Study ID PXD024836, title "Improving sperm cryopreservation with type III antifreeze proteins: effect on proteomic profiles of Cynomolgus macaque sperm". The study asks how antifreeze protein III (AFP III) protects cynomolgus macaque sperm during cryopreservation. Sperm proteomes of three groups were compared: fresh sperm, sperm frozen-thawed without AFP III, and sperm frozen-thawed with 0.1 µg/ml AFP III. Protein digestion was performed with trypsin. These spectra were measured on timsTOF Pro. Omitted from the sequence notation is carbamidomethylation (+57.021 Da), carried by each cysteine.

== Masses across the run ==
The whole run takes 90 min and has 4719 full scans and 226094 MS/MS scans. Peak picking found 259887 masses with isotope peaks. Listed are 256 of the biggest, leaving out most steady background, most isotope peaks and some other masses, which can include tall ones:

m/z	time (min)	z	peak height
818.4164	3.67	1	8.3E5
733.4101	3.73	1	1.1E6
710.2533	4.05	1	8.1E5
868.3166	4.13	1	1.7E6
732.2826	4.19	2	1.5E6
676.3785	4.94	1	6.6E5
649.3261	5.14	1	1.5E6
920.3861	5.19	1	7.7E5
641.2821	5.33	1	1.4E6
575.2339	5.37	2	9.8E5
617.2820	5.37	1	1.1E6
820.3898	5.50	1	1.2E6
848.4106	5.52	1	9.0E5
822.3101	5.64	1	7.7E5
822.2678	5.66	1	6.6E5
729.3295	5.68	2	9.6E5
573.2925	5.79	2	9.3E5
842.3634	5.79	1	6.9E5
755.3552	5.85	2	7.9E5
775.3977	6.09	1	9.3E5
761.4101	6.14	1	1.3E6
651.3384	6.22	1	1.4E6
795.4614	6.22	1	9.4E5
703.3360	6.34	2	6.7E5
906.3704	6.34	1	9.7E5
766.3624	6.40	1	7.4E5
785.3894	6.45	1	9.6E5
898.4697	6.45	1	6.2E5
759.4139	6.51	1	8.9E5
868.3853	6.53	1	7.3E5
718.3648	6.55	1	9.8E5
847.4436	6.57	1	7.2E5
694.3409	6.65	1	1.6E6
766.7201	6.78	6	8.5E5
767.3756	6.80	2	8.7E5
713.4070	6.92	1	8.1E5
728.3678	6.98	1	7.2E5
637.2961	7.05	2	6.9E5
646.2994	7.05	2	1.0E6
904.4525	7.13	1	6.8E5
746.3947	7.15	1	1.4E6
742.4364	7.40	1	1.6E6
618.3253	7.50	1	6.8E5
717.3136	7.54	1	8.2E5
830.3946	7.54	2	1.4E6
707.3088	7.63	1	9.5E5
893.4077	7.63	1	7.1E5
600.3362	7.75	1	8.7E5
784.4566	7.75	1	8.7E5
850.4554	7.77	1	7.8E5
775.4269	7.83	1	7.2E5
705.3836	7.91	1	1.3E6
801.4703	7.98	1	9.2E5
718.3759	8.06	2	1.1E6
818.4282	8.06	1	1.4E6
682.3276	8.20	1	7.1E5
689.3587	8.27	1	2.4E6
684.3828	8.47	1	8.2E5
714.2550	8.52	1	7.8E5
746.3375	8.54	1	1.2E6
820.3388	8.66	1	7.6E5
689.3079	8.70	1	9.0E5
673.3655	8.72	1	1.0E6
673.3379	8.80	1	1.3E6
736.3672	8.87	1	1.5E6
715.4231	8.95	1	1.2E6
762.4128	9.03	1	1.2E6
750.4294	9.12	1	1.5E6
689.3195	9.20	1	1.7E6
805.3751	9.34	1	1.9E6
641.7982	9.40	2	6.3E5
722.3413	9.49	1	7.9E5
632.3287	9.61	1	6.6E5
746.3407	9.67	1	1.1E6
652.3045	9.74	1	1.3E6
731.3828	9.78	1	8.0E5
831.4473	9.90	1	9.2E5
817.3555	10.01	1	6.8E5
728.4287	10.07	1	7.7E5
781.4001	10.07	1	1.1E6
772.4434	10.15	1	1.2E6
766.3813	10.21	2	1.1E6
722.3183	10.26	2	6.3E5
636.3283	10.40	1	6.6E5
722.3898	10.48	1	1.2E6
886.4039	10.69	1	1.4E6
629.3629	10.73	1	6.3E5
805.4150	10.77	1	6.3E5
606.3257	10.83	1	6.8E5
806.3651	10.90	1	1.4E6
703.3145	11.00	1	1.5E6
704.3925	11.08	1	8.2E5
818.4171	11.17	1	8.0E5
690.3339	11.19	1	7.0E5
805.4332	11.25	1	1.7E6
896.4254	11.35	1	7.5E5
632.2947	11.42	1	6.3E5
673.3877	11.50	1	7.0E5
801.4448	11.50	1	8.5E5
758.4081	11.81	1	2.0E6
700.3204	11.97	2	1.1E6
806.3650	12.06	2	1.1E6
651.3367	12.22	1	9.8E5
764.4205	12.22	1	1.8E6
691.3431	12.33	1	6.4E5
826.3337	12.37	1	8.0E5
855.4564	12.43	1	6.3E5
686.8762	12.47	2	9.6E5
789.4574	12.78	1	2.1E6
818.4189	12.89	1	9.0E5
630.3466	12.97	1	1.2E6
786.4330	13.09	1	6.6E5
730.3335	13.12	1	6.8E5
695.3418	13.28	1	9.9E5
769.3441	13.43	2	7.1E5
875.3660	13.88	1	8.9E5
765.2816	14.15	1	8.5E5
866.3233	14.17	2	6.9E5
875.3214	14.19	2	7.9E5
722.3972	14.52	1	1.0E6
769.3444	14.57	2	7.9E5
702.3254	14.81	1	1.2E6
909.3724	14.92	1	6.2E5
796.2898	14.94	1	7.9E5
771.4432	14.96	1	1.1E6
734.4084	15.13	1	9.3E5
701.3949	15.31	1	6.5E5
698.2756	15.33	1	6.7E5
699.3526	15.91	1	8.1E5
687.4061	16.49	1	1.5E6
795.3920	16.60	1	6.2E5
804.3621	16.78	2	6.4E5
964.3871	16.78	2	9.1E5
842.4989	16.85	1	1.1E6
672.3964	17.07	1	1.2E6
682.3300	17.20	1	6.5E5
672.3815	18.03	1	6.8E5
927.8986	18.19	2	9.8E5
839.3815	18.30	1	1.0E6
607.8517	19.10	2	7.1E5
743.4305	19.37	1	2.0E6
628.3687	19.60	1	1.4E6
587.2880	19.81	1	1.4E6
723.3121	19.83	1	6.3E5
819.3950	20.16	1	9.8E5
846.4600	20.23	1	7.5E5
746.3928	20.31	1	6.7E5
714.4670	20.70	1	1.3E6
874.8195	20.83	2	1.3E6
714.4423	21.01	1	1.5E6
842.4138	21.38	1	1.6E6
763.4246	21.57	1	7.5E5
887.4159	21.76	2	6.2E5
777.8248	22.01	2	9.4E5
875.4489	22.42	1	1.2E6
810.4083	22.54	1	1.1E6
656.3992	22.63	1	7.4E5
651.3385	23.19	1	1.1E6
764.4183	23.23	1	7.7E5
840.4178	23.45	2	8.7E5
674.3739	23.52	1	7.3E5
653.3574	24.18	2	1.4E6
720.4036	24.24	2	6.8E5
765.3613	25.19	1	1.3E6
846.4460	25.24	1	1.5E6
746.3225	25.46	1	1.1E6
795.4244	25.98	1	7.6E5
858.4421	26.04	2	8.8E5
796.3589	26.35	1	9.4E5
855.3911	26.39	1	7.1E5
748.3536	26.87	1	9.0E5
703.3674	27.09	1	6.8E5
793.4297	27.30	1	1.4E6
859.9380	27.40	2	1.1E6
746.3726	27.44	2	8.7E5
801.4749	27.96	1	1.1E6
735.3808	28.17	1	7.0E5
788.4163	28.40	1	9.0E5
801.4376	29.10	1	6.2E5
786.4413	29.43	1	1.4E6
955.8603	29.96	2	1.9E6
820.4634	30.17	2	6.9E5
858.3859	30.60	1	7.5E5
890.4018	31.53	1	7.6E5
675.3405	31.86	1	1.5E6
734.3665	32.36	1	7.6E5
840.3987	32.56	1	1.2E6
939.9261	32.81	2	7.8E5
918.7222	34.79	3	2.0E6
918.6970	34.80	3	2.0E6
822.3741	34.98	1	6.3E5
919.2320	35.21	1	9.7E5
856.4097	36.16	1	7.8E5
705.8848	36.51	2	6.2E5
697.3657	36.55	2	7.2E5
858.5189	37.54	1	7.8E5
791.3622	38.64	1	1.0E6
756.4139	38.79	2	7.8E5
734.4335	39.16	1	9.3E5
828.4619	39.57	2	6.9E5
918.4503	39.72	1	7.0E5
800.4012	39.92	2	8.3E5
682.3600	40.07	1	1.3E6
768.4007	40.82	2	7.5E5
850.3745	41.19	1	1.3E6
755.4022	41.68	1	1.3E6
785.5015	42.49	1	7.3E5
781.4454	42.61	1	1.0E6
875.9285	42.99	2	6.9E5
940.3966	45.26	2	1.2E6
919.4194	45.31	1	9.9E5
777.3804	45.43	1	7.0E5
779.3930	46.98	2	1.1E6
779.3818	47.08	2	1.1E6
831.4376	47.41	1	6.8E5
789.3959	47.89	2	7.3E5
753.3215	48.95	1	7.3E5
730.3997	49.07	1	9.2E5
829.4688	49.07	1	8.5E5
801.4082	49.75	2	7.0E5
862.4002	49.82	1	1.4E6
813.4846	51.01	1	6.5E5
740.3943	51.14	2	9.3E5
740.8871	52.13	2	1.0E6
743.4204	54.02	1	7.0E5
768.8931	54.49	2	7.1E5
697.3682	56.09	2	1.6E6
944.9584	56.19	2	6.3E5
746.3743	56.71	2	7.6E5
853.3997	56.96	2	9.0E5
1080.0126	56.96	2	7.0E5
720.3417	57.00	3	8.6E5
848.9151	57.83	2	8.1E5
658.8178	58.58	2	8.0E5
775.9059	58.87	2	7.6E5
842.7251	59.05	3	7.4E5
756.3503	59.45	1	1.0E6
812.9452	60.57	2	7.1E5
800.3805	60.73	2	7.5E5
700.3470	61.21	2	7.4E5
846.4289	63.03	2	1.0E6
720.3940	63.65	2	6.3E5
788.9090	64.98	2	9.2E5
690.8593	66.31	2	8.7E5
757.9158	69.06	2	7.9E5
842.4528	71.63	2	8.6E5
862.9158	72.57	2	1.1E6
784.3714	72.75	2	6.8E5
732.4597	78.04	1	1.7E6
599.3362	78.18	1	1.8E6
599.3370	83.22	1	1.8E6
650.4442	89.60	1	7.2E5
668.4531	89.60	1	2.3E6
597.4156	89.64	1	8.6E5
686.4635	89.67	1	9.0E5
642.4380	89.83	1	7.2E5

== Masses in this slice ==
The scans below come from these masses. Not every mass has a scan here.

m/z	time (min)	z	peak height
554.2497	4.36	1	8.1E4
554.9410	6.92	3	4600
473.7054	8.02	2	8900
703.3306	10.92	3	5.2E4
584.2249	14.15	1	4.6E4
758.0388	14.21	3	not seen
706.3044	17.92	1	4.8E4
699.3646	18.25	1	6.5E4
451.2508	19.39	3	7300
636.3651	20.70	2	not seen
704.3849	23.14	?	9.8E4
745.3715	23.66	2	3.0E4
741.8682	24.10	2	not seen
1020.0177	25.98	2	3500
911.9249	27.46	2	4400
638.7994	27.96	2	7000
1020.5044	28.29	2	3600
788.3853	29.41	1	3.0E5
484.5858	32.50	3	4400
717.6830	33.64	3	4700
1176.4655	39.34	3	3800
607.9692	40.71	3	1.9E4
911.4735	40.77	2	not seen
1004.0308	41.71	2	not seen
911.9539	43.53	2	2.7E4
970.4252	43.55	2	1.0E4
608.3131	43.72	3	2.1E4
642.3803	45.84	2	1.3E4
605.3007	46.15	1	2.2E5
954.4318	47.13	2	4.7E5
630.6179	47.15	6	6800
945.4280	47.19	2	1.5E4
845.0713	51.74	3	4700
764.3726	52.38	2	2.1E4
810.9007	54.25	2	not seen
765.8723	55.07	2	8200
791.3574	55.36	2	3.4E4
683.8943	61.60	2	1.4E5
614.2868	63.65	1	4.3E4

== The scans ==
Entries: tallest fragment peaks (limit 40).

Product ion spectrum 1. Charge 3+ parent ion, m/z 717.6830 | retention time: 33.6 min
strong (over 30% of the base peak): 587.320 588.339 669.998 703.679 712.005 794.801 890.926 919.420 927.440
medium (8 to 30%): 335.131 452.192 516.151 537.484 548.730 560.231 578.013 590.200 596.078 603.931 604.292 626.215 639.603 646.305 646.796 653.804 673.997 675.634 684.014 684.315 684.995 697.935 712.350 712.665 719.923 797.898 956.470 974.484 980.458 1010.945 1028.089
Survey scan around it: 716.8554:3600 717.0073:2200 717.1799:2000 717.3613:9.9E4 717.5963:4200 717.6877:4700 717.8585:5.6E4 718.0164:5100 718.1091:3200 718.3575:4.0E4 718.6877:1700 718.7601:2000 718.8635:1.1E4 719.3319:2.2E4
Fragment ions: nothing assigned
What it could be: no reliable match

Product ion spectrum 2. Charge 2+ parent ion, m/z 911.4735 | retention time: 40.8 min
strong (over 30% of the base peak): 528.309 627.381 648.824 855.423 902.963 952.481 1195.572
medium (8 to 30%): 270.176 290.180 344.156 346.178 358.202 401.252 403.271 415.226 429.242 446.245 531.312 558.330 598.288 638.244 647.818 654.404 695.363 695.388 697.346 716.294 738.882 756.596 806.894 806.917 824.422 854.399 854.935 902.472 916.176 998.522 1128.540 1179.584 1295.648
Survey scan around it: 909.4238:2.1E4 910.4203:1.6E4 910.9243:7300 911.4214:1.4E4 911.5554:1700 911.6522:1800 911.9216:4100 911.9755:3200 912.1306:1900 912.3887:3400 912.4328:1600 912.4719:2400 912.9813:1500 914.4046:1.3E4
Fragment ions: 346.178 -> y3 | 558.330 -> y5 | 695.388 -> y6 | 824.422 -> y7 | 952.481 -> y8 | 1195.572 -> y11 | 598.288 -> y11^2 | 647.818 -> y12^2 | 697.346 -> y13^2 | 854.935 -> y16^2 | 358.202 -> b3 | 429.242 -> b4 | 528.309 -> b5 | 627.381 -> b6 | 998.522 -> b10 | 738.882 -> b14^2 | 401.252 -> a4 | 902.472 -> prec-18^2 | 902.963 -> prec-17^2 | 270.176 -> AVV internal | 415.226 -> PFAV internal
What it could be: {"IPFAVVGADQEHLVNGR": "very high"}

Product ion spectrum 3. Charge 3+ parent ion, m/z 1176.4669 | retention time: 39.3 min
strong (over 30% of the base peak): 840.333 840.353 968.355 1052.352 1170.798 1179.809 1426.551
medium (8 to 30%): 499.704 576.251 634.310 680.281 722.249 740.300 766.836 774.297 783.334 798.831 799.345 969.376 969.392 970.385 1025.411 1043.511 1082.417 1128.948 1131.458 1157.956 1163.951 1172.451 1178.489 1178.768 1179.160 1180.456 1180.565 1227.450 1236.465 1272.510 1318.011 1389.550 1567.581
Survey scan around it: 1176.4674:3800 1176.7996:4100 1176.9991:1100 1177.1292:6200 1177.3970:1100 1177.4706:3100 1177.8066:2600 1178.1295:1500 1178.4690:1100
Fragment ions: 840.353 -> y7 | 969.392 -> y8 | 1082.417 -> y19^2 | 634.310 -> b5 | 740.300 -> b12^2 | 1128.948 -> b18^2 | 1170.798 -> prec-17^3
What it could be: {"GFLCRPTQDECDLPEYCDGSSAECPADSYK": "low"}

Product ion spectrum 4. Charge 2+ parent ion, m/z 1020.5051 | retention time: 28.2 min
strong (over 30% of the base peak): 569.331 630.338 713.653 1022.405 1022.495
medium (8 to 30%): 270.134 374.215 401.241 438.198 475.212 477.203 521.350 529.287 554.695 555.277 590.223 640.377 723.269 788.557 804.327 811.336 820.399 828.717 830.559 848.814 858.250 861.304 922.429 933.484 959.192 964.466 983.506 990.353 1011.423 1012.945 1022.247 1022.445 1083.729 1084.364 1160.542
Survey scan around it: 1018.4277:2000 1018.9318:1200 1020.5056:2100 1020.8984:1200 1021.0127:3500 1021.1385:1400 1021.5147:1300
Fragment ions: nothing assigned
What it could be: unknown

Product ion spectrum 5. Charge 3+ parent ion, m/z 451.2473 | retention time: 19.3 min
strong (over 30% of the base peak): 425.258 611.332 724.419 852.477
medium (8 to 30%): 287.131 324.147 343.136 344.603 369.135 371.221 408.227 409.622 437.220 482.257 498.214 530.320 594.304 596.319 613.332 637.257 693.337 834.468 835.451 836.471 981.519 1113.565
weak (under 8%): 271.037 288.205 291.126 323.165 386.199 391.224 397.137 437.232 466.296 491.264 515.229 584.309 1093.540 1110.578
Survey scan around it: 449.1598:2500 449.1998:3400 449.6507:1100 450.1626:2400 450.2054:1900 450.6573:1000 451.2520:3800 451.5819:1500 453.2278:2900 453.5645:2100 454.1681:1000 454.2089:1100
Fragment ions: 288.205 -> y2 | 425.258 -> y3 | 611.332 -> y4 | 724.419 -> y5 | 852.477 -> y6 | 981.519 -> y7 | 491.264 -> y7^2 | 1110.578 -> y8 | 371.221 -> b3 | 408.227 -> y3-17 | 594.304 -> y4-17 | 835.451 -> y6-17 | 1093.540 -> y8-17 | 482.257 -> b4-18
What it could be: {"LKEEQIWHIR": "very high"}

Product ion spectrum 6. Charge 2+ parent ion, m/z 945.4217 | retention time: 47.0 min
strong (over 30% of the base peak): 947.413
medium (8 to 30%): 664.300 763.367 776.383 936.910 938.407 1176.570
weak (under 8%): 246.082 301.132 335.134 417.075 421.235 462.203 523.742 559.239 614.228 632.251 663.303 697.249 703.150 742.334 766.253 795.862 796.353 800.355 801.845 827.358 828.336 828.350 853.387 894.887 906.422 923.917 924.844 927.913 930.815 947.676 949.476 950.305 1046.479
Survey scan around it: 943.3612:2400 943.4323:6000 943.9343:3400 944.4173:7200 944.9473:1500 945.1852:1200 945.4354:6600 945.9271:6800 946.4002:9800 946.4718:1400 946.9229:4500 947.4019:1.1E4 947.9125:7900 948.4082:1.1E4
Fragment ions: 663.303 -> y5 | 776.383 -> y6 | 1176.570 -> y10 | 827.358 -> b7 | 559.239 -> y4-17 | 1046.479 -> y9-17 | 523.742 -> y9-17^2 | 697.249 -> b6-17 | 936.910 -> prec-17^2
What it could be: {"WNTDNT[Dehydrated]LGTEISWENK": "very low", "WNT[Dehydrated]DNTLGTEISWENK": "very low", "WNTD[Dehydrated]NTLGTEISWENK": "very low"}

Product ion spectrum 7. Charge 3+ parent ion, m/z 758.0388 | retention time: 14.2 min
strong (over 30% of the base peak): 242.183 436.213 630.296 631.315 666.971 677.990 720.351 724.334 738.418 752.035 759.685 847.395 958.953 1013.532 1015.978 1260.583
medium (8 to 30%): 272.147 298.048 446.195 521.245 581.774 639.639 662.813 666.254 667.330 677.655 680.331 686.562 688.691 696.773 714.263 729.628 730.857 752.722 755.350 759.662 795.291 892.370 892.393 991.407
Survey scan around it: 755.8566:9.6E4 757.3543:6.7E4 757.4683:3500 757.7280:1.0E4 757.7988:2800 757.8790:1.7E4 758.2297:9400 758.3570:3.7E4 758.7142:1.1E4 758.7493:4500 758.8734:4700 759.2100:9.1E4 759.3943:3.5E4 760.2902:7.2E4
Fragment ions: 446.195 -> y7^2 | 581.774 -> y10^2 | 630.296 -> y11^2 | 958.953 -> y17^2 | 639.639 -> y17^3 | 1015.978 -> y18^2 | 677.655 -> y18^3 | 720.351 -> y19^3 | 242.183 -> b2 | 1013.532 -> b9 | 752.035 -> prec-18^3
What it could be: {"LKNPQEGFVPLGTPHQHGCR": "low"}

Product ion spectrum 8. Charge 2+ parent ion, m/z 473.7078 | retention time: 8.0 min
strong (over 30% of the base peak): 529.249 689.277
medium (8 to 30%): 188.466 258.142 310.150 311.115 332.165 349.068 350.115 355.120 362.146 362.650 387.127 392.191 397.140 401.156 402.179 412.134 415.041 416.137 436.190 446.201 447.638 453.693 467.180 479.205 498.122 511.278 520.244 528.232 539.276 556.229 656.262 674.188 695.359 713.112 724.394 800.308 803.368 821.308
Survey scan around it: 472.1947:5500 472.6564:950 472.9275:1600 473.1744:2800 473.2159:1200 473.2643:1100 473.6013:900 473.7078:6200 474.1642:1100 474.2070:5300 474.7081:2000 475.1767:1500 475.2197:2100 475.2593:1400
Fragment ions: 392.191 -> y4 | 529.249 -> y5 | 689.277 -> y6 | 258.142 -> b3 | 800.308 -> b8 | 436.190 -> y8-18^2 | 412.134 -> CHGG internal
What it could be: {"GSICHGGMK": "very high"}

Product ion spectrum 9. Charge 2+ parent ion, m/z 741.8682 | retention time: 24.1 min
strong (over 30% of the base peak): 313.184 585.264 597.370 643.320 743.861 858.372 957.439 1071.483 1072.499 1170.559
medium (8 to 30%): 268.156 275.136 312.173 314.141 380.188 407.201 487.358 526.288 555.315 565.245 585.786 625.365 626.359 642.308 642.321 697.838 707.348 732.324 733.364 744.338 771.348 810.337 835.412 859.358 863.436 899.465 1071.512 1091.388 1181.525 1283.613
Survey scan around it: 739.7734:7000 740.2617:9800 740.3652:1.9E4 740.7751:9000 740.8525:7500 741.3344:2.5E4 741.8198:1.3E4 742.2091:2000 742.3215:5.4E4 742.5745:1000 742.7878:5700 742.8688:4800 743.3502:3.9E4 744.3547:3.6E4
Fragment ions: 312.173 -> y2 | 585.264 -> y5 | 771.348 -> y6 | 858.372 -> y7 | 957.439 -> y8 | 1071.483 -> y9 | 1170.559 -> y10 | 585.786 -> y10^2 | 1283.613 -> y11 | 642.321 -> y11^2 | 313.184 -> b3 | 526.288 -> b5 | 625.365 -> b6 | 697.838 -> y12-17^2 | 733.364 -> prec-17^2
What it could be: {"AQIVNVSWSADHR": "very high"}

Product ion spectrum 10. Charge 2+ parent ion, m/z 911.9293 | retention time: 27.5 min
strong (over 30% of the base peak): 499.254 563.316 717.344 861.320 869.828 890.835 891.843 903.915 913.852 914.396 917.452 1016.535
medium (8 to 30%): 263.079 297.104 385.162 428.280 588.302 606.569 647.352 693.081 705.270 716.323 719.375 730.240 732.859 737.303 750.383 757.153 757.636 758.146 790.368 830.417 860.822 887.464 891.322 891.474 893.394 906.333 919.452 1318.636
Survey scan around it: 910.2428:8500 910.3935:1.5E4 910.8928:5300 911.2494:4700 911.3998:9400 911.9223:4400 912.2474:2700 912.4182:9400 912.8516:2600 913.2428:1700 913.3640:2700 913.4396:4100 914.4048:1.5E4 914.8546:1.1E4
Fragment ions: 588.302 -> y5 | 717.344 -> y6 | 917.452 -> y8 | 1016.535 -> y9 | 750.383 -> y14^2 | 830.417 -> y15^2
What it could be: {"YCIGNQAVSLENQQAK": "high"}

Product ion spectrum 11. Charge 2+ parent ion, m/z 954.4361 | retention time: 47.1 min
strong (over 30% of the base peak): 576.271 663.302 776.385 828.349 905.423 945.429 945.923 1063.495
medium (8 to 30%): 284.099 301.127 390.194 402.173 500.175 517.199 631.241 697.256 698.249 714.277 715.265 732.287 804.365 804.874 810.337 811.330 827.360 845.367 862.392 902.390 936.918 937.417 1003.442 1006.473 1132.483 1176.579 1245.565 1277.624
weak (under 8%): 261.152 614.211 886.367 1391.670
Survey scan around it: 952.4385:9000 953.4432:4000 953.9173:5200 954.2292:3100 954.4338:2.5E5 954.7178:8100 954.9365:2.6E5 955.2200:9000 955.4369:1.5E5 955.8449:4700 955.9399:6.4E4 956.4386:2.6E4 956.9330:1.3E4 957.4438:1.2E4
Fragment ions: 261.152 -> y2 | 390.194 -> y3 | 576.271 -> y4 | 663.302 -> y5 | 776.385 -> y6 | 905.423 -> y7 | 1006.473 -> y8 | 1063.495 -> y9 | 1176.579 -> y10 | 1277.624 -> y11 | 1391.670 -> y12 | 301.127 -> b2 | 402.173 -> b3 | 517.199 -> b4 | 631.241 -> b5 | 732.287 -> b6 | 845.367 -> b7 | 902.390 -> b8 | 1003.442 -> b9 | 1132.483 -> b10 | 1245.565 -> b11 | 284.099 -> b2-17 | 500.175 -> b4-17 | 614.211 -> b5-17 | 714.277 -> b6-18 | 715.265 -> b6-17 | 827.360 -> b7-18 | 828.349 -> b7-17 | 945.429 -> prec-18^2 | 945.923 -> prec-17^2
What it could be: {"WNTDNTLGTEISWENK": "very high"}

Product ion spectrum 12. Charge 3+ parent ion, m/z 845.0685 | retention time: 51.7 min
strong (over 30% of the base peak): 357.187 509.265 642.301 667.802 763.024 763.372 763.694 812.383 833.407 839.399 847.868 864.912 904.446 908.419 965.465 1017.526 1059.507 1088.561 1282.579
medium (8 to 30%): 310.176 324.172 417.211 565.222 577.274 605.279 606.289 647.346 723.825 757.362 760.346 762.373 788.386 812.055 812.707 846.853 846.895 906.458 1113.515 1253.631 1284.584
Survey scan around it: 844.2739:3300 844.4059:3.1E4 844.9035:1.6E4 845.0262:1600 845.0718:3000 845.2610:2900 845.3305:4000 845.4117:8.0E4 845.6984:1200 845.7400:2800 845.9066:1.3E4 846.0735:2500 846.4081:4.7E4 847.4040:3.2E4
Fragment ions: 310.176 -> y2 | 647.346 -> y5 | 324.172 -> y5^2 | 762.373 -> y6 | 833.407 -> y7 | 904.446 -> y8 | 1017.526 -> y9 | 509.265 -> y9^2 | 1088.561 -> y10 | 864.912 -> y16^2 | 908.419 -> y17^2 | 763.024 -> y22^3 | 812.055 -> y23^3 | 417.211 -> b4 | 605.279 -> b6 | 1282.579 -> b13 | 839.399 -> prec-17^3 | 812.383 -> y23^3 iso1
What it could be: {"VFT[Dehydrated]SSTISGGYAEYALAADHTVYK": "very low", "VFTS[Dehydrated]STISGGYAEYALAADHTVYK": "very low", "VFTSST[Dehydrated]ISGGYAEYALAADHTVYK": "very low", "VFTSS[Dehydrated]TISGGYAEYALAADHTVYK": "very low"}

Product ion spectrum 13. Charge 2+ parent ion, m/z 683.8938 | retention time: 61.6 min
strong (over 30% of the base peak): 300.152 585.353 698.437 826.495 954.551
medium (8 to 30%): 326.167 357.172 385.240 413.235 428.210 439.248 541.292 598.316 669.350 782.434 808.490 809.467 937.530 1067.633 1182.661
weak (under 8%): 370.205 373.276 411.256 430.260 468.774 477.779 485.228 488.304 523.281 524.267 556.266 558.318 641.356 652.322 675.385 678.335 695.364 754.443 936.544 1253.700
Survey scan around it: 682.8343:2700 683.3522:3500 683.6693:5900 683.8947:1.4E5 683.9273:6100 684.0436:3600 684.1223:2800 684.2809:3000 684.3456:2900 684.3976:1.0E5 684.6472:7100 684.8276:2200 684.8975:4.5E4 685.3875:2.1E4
Fragment ions: 373.276 -> y3 | 488.304 -> y4 | 585.353 -> y5 | 698.437 -> y6 | 826.495 -> y7 | 954.551 -> y8 | 477.779 -> y8^2 | 1067.633 -> y9 | 1182.661 -> y10 | 1253.700 -> y11 | 300.152 -> b3 | 413.235 -> b4 | 541.292 -> b5 | 669.350 -> b6 | 782.434 -> b7 | 808.490 -> y7-18 | 809.467 -> y7-17 | 936.544 -> y8-18 | 937.530 -> y8-17 | 468.774 -> y8-18^2 | 523.281 -> b5-18 | 524.267 -> b5-17 | 652.322 -> b6-17 | 385.240 -> a4 | 641.356 -> a6 | 754.443 -> a7 | 675.385 -> prec-17^2 | 326.167 -> LPD internal | 357.172 -> DLQ internal | 370.205 -> LQQ internal | 428.210 -> ADLQ internal | 439.248 -> LPDI internal | 485.228 -> DLQQ internal
What it could be: {"LADLQQLPDILK": "very high"}

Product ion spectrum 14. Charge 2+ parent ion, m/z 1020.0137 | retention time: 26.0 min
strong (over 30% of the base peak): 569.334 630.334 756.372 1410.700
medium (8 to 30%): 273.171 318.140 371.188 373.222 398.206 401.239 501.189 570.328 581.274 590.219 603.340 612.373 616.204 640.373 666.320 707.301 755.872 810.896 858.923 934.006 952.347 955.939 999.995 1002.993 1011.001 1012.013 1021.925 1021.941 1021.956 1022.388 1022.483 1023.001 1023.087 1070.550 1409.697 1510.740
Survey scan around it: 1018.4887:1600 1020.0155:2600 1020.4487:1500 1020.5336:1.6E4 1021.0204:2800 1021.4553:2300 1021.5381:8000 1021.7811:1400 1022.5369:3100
Fragment ions: 373.222 -> y3 | 569.334 -> y5 | 640.373 -> y6 | 1070.550 -> y10 | 1409.697 -> y13 | 1510.740 -> y14 | 755.872 -> y14^2 | 401.239 -> b4 | 630.334 -> b6 | 810.896 -> y15-18^2 | 1011.001 -> prec-18^2
What it could be: {"SSLIQTPNQSSQQAPVTPR": "high"}

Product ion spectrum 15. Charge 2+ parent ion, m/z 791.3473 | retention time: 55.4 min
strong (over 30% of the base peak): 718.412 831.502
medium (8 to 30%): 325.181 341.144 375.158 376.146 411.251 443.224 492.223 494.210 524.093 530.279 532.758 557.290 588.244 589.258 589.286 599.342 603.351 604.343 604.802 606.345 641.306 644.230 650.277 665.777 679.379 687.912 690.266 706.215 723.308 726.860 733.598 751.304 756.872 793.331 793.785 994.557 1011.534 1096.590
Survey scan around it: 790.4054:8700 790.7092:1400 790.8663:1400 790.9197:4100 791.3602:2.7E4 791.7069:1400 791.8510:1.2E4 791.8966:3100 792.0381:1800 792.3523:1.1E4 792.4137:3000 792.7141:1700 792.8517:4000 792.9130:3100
Fragment ions: 492.223 -> y4 | 589.258 -> b6 | 325.181 -> b4-18
What it could be: {"SVVGMDSDWLMGER": "low"}

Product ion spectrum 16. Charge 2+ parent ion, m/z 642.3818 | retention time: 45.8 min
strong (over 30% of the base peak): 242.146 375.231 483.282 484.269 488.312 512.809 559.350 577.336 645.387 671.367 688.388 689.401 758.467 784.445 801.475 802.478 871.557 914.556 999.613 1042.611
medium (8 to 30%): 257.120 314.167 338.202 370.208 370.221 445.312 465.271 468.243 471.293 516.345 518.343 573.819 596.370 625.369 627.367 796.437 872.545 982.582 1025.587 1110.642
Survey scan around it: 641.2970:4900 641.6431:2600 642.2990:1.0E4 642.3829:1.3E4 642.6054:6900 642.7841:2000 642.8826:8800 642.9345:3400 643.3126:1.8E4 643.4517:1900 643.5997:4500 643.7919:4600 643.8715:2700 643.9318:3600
Fragment ions: 375.231 -> y3 | 488.312 -> y4 | 559.350 -> y5 | 688.388 -> y6 | 801.475 -> y7 | 914.556 -> y8 | 1042.611 -> y9 | 242.146 -> b2 | 370.208 -> b3 | 483.282 -> b4 | 596.370 -> b5 | 796.437 -> b7 | 471.293 -> y4-17 | 671.367 -> y6-17 | 784.445 -> y7-17 | 1025.587 -> y9-17 | 512.809 -> y9-18^2 | 465.271 -> b4-18 | 257.120 -> QQ internal | 314.167 -> IEA internal | 484.269 -> QLIE internal
What it could be: {"LQQLIEALK[Carbamyl]GK": "high"}

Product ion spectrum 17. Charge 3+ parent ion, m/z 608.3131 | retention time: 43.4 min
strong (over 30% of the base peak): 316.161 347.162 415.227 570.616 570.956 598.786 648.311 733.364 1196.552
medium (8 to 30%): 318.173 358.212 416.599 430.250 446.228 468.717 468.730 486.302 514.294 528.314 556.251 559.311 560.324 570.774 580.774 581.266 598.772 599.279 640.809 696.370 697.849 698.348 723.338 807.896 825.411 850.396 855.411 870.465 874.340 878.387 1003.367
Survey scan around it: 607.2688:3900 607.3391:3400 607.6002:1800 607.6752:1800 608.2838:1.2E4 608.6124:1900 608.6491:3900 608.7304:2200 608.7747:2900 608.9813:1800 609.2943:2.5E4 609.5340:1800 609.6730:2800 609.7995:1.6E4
Relative to scan 2, the neutral mass is about 0.99 Da heavier. The peaks in common include that scan's b5. Moved by the same mass: scan 2's y3 to 347.162, y5 to 559.311, y6 to 696.370, y7 to 825.411, y11 to 1196.552.
Fragment ions: 347.162 -> y3 | 446.228 -> y4 | 559.311 -> y5 | 696.370 -> y6 | 825.411 -> y7 | 1196.552 -> y11 | 598.786 -> y11^2 | 648.311 -> y12^2 | 697.849 -> y13^2 | 733.364 -> y14^2 | 855.411 -> y16^2 | 570.616 -> y16^3 | 358.212 -> b3 | 528.314 -> b5 | 870.465 -> b9 | 468.730 -> y8-17^2 | 316.161 -> PFA internal | 415.227 -> PFAV internal | 514.294 -> PFAVV internal | 570.956 -> y16^3 iso1
What it could be: {"IPFAVVGADQEHLVN[Deamidated]GR": "high"}

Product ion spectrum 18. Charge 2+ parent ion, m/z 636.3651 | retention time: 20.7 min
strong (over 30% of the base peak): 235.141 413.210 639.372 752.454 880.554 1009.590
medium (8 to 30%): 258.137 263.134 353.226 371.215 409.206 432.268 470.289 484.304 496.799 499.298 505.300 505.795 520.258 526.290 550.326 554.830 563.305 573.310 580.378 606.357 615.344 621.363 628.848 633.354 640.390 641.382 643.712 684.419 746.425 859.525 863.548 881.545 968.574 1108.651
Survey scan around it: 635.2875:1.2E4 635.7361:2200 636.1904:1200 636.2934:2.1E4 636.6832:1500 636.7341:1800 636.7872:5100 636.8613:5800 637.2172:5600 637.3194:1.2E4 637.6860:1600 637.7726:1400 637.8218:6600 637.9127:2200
Fragment ions: 413.210 -> y3 | 526.290 -> y4 | 639.372 -> y5 | 752.454 -> y6 | 880.554 -> y7 | 1009.590 -> y8 | 505.300 -> y8^2 | 1108.651 -> y9 | 554.830 -> y9^2 | 263.134 -> b2 | 633.354 -> b5 | 746.425 -> b6 | 859.525 -> b7 | 563.305 -> b9^2 | 258.137 -> y2-18 | 621.363 -> y5-18 | 432.268 -> y7-17^2 | 615.344 -> b5-18 | 235.141 -> a2 | 470.289 -> VEKI internal | 484.304 -> EKII internal
What it could be: {"YVEKIIIHEK": "very high"}

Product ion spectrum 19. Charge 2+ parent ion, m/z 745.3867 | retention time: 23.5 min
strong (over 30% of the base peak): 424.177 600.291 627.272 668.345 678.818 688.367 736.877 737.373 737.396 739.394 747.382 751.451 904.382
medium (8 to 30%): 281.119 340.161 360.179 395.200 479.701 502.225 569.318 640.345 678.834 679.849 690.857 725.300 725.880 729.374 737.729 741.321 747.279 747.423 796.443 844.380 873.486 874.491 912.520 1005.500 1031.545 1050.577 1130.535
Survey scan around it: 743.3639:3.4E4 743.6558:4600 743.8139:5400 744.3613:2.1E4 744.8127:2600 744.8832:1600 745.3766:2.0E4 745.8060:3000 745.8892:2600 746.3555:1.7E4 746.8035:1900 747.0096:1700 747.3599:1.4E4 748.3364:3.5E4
Fragment ions: 912.520 -> y8 | 688.367 -> y12^2 | 340.161 -> b3 | 741.321 -> b6 | 904.382 -> b7 | 679.849 -> y12-17^2 | 424.177 -> b4-17 | 479.701 -> b8-17^2 | 736.877 -> prec-17^2 | 737.373 -> prec-17^2 iso1
What it could be: {"NPQTHYYAVAVVK": "low"}

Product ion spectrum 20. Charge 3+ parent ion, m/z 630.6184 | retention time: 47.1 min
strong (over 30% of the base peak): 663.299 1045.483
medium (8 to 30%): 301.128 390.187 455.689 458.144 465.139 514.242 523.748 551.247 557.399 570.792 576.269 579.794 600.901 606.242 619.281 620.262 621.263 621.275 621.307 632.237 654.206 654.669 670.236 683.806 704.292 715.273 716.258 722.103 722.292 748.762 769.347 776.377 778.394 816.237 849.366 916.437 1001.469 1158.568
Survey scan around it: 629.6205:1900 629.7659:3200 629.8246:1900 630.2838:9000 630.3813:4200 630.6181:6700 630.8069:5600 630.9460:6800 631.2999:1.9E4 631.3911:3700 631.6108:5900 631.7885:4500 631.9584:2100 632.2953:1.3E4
Fragment ions: 390.187 -> y3 | 576.269 -> y4 | 663.299 -> y5 | 776.377 -> y6 | 1045.483 -> y9 | 1158.568 -> y10 | 579.794 -> y10^2 | 301.128 -> b2 | 514.242 -> y9-18^2 | 570.792 -> y10-18^2 | 621.307 -> y11-18^2 | 715.273 -> b6-17
What it could be: {"WNTDNTLGT[Dehydrated]EISWENK": "very low", "WNTDNTLGTE[Dehydrated]ISWENK": "very low"}

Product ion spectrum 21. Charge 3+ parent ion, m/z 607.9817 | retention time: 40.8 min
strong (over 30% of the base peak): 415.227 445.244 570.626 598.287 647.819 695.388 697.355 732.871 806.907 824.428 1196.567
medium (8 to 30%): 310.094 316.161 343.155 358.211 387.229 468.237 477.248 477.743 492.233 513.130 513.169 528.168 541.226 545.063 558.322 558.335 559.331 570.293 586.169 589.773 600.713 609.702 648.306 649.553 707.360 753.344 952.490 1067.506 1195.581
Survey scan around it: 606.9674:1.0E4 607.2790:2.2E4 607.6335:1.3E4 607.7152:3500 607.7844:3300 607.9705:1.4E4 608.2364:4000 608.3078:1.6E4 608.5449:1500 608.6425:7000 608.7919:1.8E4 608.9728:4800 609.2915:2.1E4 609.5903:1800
The same neutral mass as scan 2, at another charge and at about the same time. Shared peaks include that scan's y5, y6, y7, y8, y11, y11^2, y12^2 and y13^2.
Fragment ions: 445.244 -> y4 | 558.335 -> y5 | 695.388 -> y6 | 824.428 -> y7 | 952.490 -> y8 | 1067.506 -> y9 | 1195.581 -> y11 | 598.287 -> y11^2 | 647.819 -> y12^2 | 697.355 -> y13^2 | 732.871 -> y14^2 | 570.293 -> y16^3 | 358.211 -> b3 | 468.237 -> y8-17^2 | 589.773 -> y11-17^2 | 316.161 -> PFA internal | 343.155 -> VGAD internal | 415.227 -> PFAV internal | 570.626 -> y16^3 iso1
What it could be: {"IPFAVVGADQEHLVNGR": "very high"}

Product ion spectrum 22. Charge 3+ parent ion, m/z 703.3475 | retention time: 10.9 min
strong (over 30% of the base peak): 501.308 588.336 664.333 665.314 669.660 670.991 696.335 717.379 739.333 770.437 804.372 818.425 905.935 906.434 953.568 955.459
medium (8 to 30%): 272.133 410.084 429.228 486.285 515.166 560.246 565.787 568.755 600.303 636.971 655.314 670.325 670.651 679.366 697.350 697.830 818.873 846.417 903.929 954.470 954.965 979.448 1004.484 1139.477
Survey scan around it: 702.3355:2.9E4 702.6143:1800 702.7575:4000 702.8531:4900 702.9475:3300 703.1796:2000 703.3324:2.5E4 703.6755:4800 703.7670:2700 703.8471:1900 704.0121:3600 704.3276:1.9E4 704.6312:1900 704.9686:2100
Fragment ions: 501.308 -> y4 | 588.336 -> y5 | 717.379 -> y6 | 818.425 -> y7 | 905.935 -> y15^2 | 955.459 -> y16^2 | 669.660 -> y17^3 | 565.787 -> b10^2 | 696.335 -> b12^2 | 804.372 -> b14^2 | 272.133 -> y2-17 | 697.350 -> prec-18^3 | 429.228 -> ESLV internal
What it could be: {"TPVSEKVTKCCTESLVNR": "high"}

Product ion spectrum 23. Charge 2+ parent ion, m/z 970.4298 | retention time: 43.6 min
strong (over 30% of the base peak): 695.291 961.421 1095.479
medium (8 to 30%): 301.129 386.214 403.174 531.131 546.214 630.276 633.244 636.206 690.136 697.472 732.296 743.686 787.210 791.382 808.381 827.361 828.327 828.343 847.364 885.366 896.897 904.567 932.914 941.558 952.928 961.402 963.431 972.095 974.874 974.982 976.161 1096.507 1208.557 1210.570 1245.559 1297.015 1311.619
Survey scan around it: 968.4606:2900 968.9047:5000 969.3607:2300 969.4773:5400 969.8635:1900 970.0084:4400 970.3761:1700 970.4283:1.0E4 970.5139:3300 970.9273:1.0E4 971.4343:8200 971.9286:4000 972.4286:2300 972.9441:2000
Fragment ions: 695.291 -> y5 | 808.381 -> y6 | 1095.479 -> y9 | 1208.557 -> y10 | 301.129 -> b2 | 732.296 -> b6 | 1245.559 -> b11 | 827.361 -> b7-18 | 828.343 -> b7-17 | 885.366 -> b8-17 | 961.421 -> prec-18^2
What it could be: {"WNTDNTLGTEISW[Dioxidation]ENK": "very low"}

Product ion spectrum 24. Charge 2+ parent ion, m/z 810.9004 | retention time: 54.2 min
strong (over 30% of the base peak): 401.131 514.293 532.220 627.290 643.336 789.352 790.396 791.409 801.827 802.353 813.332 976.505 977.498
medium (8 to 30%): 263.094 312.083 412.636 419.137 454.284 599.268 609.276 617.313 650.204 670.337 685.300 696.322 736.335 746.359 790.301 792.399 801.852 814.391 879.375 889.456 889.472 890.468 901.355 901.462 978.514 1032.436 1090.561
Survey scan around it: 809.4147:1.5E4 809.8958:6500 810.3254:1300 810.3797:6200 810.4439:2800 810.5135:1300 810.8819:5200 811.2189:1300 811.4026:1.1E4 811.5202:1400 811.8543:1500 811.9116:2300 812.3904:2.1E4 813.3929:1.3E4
Fragment ions: 514.293 -> y4 | 643.336 -> y5 | 790.396 -> y6 | 889.472 -> y7 | 976.505 -> y8 | 532.220 -> b5 | 627.290 -> b6-18 | 419.137 -> SDDT internal
What it could be: {"LSDDTISVFEPIER": "high"}

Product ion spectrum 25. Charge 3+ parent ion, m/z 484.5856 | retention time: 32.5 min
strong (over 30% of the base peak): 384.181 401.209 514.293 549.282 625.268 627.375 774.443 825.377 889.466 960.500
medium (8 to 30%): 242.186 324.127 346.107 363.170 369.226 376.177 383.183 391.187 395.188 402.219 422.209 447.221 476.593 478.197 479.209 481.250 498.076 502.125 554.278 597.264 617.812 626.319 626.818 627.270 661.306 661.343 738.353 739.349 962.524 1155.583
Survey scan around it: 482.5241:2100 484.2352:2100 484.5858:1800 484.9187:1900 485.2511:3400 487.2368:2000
Fragment ions: 401.209 -> y3 | 514.293 -> y4 | 627.375 -> y5 | 774.443 -> y6 | 889.466 -> y7 | 960.500 -> y8 | 549.282 -> y9^2 | 626.319 -> y11^2 | 825.377 -> b8 | 384.181 -> y3-17 | 324.127 -> HAD internal | 363.170 -> PGHA internal | 447.221 -> ADFI internal | 478.197 -> PGHAD internal | 625.268 -> PGHADF internal | 626.818 -> y11^2 iso1
What it could be: {"LSPGHADFILPER": "very high"}

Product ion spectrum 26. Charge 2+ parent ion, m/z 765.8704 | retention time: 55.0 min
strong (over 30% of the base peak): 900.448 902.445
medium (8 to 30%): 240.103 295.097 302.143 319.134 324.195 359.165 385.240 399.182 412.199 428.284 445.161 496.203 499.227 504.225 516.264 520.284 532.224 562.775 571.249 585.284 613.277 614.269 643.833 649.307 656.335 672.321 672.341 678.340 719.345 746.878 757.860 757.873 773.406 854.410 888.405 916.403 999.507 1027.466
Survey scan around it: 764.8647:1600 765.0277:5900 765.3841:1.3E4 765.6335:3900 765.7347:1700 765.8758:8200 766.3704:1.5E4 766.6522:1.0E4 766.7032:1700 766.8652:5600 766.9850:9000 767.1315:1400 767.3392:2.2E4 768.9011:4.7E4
Fragment ions: 656.335 -> y6 | 900.448 -> y8 | 999.507 -> y9 | 643.833 -> y12^2 | 532.224 -> b5 | 649.307 -> b12^2 | 613.277 -> b6-18 | 504.225 -> a5
What it could be: {"EDISSVPFGHLDSK": "moderate"}

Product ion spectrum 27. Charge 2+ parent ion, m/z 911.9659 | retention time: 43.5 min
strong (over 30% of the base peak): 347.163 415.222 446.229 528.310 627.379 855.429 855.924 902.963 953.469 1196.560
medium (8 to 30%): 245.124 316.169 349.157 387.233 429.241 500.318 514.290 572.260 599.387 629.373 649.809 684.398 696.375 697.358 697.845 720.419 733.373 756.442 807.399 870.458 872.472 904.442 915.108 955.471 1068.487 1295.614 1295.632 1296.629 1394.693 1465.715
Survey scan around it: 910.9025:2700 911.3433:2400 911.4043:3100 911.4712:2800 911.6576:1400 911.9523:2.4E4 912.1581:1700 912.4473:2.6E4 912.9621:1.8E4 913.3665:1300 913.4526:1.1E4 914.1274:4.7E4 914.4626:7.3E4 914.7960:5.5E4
The same neutral mass as scan 17, at another charge and at about the same time. Recurring here: that scan's b9, y3, y4, y6, y11, y13^2, y14^2 and y16^2.
Fragment ions: 347.163 -> y3 | 446.229 -> y4 | 696.375 -> y6 | 953.469 -> y8 | 1068.487 -> y9 | 1196.560 -> y11 | 1295.632 -> y12 | 1394.693 -> y13 | 697.845 -> y13^2 | 1465.715 -> y14 | 733.373 -> y14^2 | 855.429 -> y16^2 | 429.241 -> b4 | 528.310 -> b5 | 627.379 -> b6 | 684.398 -> b7 | 870.458 -> b9 | 807.399 -> y7-18 | 500.318 -> a5 | 599.387 -> a6 | 902.963 -> prec-18^2 | 245.124 -> PF internal | 855.924 -> y16^2 iso1 | 1296.629 -> y12 iso1
What it could be: {"IPFAVVGADQEHLVN[Deamidated]GR": "moderate"}

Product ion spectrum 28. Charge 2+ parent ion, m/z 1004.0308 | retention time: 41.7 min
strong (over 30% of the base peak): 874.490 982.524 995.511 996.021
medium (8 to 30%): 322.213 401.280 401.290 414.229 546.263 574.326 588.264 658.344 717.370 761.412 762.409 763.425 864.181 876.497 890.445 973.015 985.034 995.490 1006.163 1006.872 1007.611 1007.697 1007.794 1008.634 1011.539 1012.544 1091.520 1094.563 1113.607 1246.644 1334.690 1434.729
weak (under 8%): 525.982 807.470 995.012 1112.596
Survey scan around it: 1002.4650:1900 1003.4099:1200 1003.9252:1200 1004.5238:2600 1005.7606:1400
Fragment ions: 401.290 -> y3 | 761.412 -> y7 | 874.490 -> y8 | 1011.539 -> y9 | 1112.596 -> y10 | 1246.644 -> b10 | 1434.729 -> b12 | 658.344 -> b5-17 | 995.012 -> prec-18^2 | 995.511 -> prec-17^2 | 996.021 -> prec-17^2 iso1 | 1012.544 -> y9 iso1
What it could be: {"IVQK[Carbamyl]YGYTHLSTGDLLR": "very low", "[Carbamyl]-IVQKYGYTHLSTGDLLR": "very low"}

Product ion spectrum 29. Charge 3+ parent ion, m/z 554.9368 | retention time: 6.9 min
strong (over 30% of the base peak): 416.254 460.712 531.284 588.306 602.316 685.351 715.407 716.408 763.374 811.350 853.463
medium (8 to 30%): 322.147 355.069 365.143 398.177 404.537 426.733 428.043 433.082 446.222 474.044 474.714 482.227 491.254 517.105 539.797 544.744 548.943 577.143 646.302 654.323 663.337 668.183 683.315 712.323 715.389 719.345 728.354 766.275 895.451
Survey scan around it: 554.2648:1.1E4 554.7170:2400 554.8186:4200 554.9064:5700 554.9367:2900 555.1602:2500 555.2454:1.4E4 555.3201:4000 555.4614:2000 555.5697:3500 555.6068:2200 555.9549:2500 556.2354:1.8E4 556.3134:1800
Fragment ions: 416.254 -> y4 | 531.284 -> y5 | 602.316 -> y6 | 715.407 -> y7 | 426.733 -> y8^2 | 491.254 -> y9^2 | 663.337 -> y12^2 | 763.374 -> y14^2 | 811.350 -> b7 | 719.345 -> y13-17^2
What it could be: {"HAETDKEHLADAIGR": "very high"}

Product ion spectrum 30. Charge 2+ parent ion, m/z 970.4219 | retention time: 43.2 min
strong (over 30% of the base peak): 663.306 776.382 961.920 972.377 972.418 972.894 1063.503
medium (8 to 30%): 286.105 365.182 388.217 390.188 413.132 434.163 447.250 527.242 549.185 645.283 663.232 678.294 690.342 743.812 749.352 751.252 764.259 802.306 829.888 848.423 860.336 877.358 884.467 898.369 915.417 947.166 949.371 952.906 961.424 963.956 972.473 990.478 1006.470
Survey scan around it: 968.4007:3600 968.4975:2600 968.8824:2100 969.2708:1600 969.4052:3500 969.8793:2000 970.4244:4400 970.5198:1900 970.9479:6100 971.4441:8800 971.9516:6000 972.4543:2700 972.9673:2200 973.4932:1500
Fragment ions: 390.188 -> y3 | 663.306 -> y5 | 776.382 -> y6 | 1006.470 -> y8 | 1063.503 -> y9 | 434.163 -> b3 | 549.185 -> b4 | 663.232 -> b5 | 877.358 -> b7 | 645.283 -> y5-18 | 860.336 -> b7-17 | 961.424 -> prec-18^2 | 961.920 -> prec-17^2
What it could be: {"W[Dioxidation]NTDNTLGTEISWENK": "low"}

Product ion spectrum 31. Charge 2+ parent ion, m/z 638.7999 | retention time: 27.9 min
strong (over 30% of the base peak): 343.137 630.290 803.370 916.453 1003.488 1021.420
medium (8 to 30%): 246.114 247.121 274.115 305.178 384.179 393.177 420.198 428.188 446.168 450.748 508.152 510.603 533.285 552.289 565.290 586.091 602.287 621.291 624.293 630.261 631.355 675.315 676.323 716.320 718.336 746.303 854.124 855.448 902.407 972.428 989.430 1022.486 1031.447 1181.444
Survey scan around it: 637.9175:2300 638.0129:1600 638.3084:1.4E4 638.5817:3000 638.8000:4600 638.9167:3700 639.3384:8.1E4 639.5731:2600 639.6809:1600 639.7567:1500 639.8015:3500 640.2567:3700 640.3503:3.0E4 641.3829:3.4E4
Fragment ions: nothing assigned
What it could be: no confident match

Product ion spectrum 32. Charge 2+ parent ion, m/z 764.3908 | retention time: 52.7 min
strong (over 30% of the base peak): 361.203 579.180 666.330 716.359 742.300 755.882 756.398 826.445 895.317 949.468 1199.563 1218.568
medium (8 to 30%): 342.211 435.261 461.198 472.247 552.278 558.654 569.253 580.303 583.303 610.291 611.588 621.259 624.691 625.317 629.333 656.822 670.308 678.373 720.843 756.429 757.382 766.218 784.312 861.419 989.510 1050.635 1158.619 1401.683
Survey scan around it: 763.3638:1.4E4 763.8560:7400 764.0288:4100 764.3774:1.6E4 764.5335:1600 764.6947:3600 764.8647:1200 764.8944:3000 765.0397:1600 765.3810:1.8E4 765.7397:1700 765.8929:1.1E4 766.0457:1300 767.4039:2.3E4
Fragment ions: 361.203 -> y3 | 678.373 -> y6 | 1199.563 -> y10 | 949.468 -> b8 | 625.317 -> b11-17^2 | 755.882 -> prec-17^2
What it could be: {"KTVMENFVAFVDK": "very low"}

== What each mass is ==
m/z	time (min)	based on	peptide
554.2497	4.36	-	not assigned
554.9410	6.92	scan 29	HAETDKEHLADAIGR
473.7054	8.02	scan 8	GSICHGGMK
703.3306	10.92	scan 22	TPVSEKVTKCCTESLVNR
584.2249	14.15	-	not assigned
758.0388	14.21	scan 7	LKNPQEGFVPLGTPHQHGCR (uncertain)
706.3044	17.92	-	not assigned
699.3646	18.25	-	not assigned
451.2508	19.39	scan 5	LKEEQIWHIR
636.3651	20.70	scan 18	YVEKIIIHEK
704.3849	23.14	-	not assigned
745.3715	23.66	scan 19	NPQTHYYAVAVVK (only a guess)
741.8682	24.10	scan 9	AQIVNVSWSADHR
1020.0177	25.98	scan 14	SSLIQTPNQSSQQAPVTPR
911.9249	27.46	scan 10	YCIGNQAVSLENQQAK
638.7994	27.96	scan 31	not assigned
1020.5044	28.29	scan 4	not assigned
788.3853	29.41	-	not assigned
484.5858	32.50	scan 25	LSPGHADFILPER
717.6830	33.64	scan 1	not assigned
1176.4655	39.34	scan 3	GFLCRPTQDECDLPEYCDGSSAECPADSYK (uncertain)
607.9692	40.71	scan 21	IPFAVVGADQEHLVNGR
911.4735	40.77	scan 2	IPFAVVGADQEHLVNGR
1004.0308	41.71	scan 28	IVQK[Carbamyl]YGYTHLSTGDLLR (only a guess)
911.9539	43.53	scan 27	IPFAVVGADQEHLVN[Deamidated]GR (uncertain)
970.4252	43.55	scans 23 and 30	W[Dioxidation]NTDNTLGTEISWENK (only a guess)
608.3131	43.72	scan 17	IPFAVVGADQEHLVN[Deamidated]GR
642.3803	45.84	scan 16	LQQLIEALK[Carbamyl]GK
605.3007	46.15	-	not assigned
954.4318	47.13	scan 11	WNTDNTLGTEISWENK
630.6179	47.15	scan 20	WNTDNTLGT[Dehydrated]EISWENK (only a guess)
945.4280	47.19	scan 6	WNTDNT[Dehydrated]LGTEISWENK (only a guess)
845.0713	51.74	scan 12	VFT[Dehydrated]SSTISGGYAEYALAADHTVYK (only a guess)
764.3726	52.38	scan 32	KTVMENFVAFVDK (only a guess)
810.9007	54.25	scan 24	LSDDTISVFEPIER
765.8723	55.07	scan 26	EDISSVPFGHLDSK (uncertain)
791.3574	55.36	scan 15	SVVGMDSDWLMGER (uncertain)
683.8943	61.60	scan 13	LADLQQLPDILK
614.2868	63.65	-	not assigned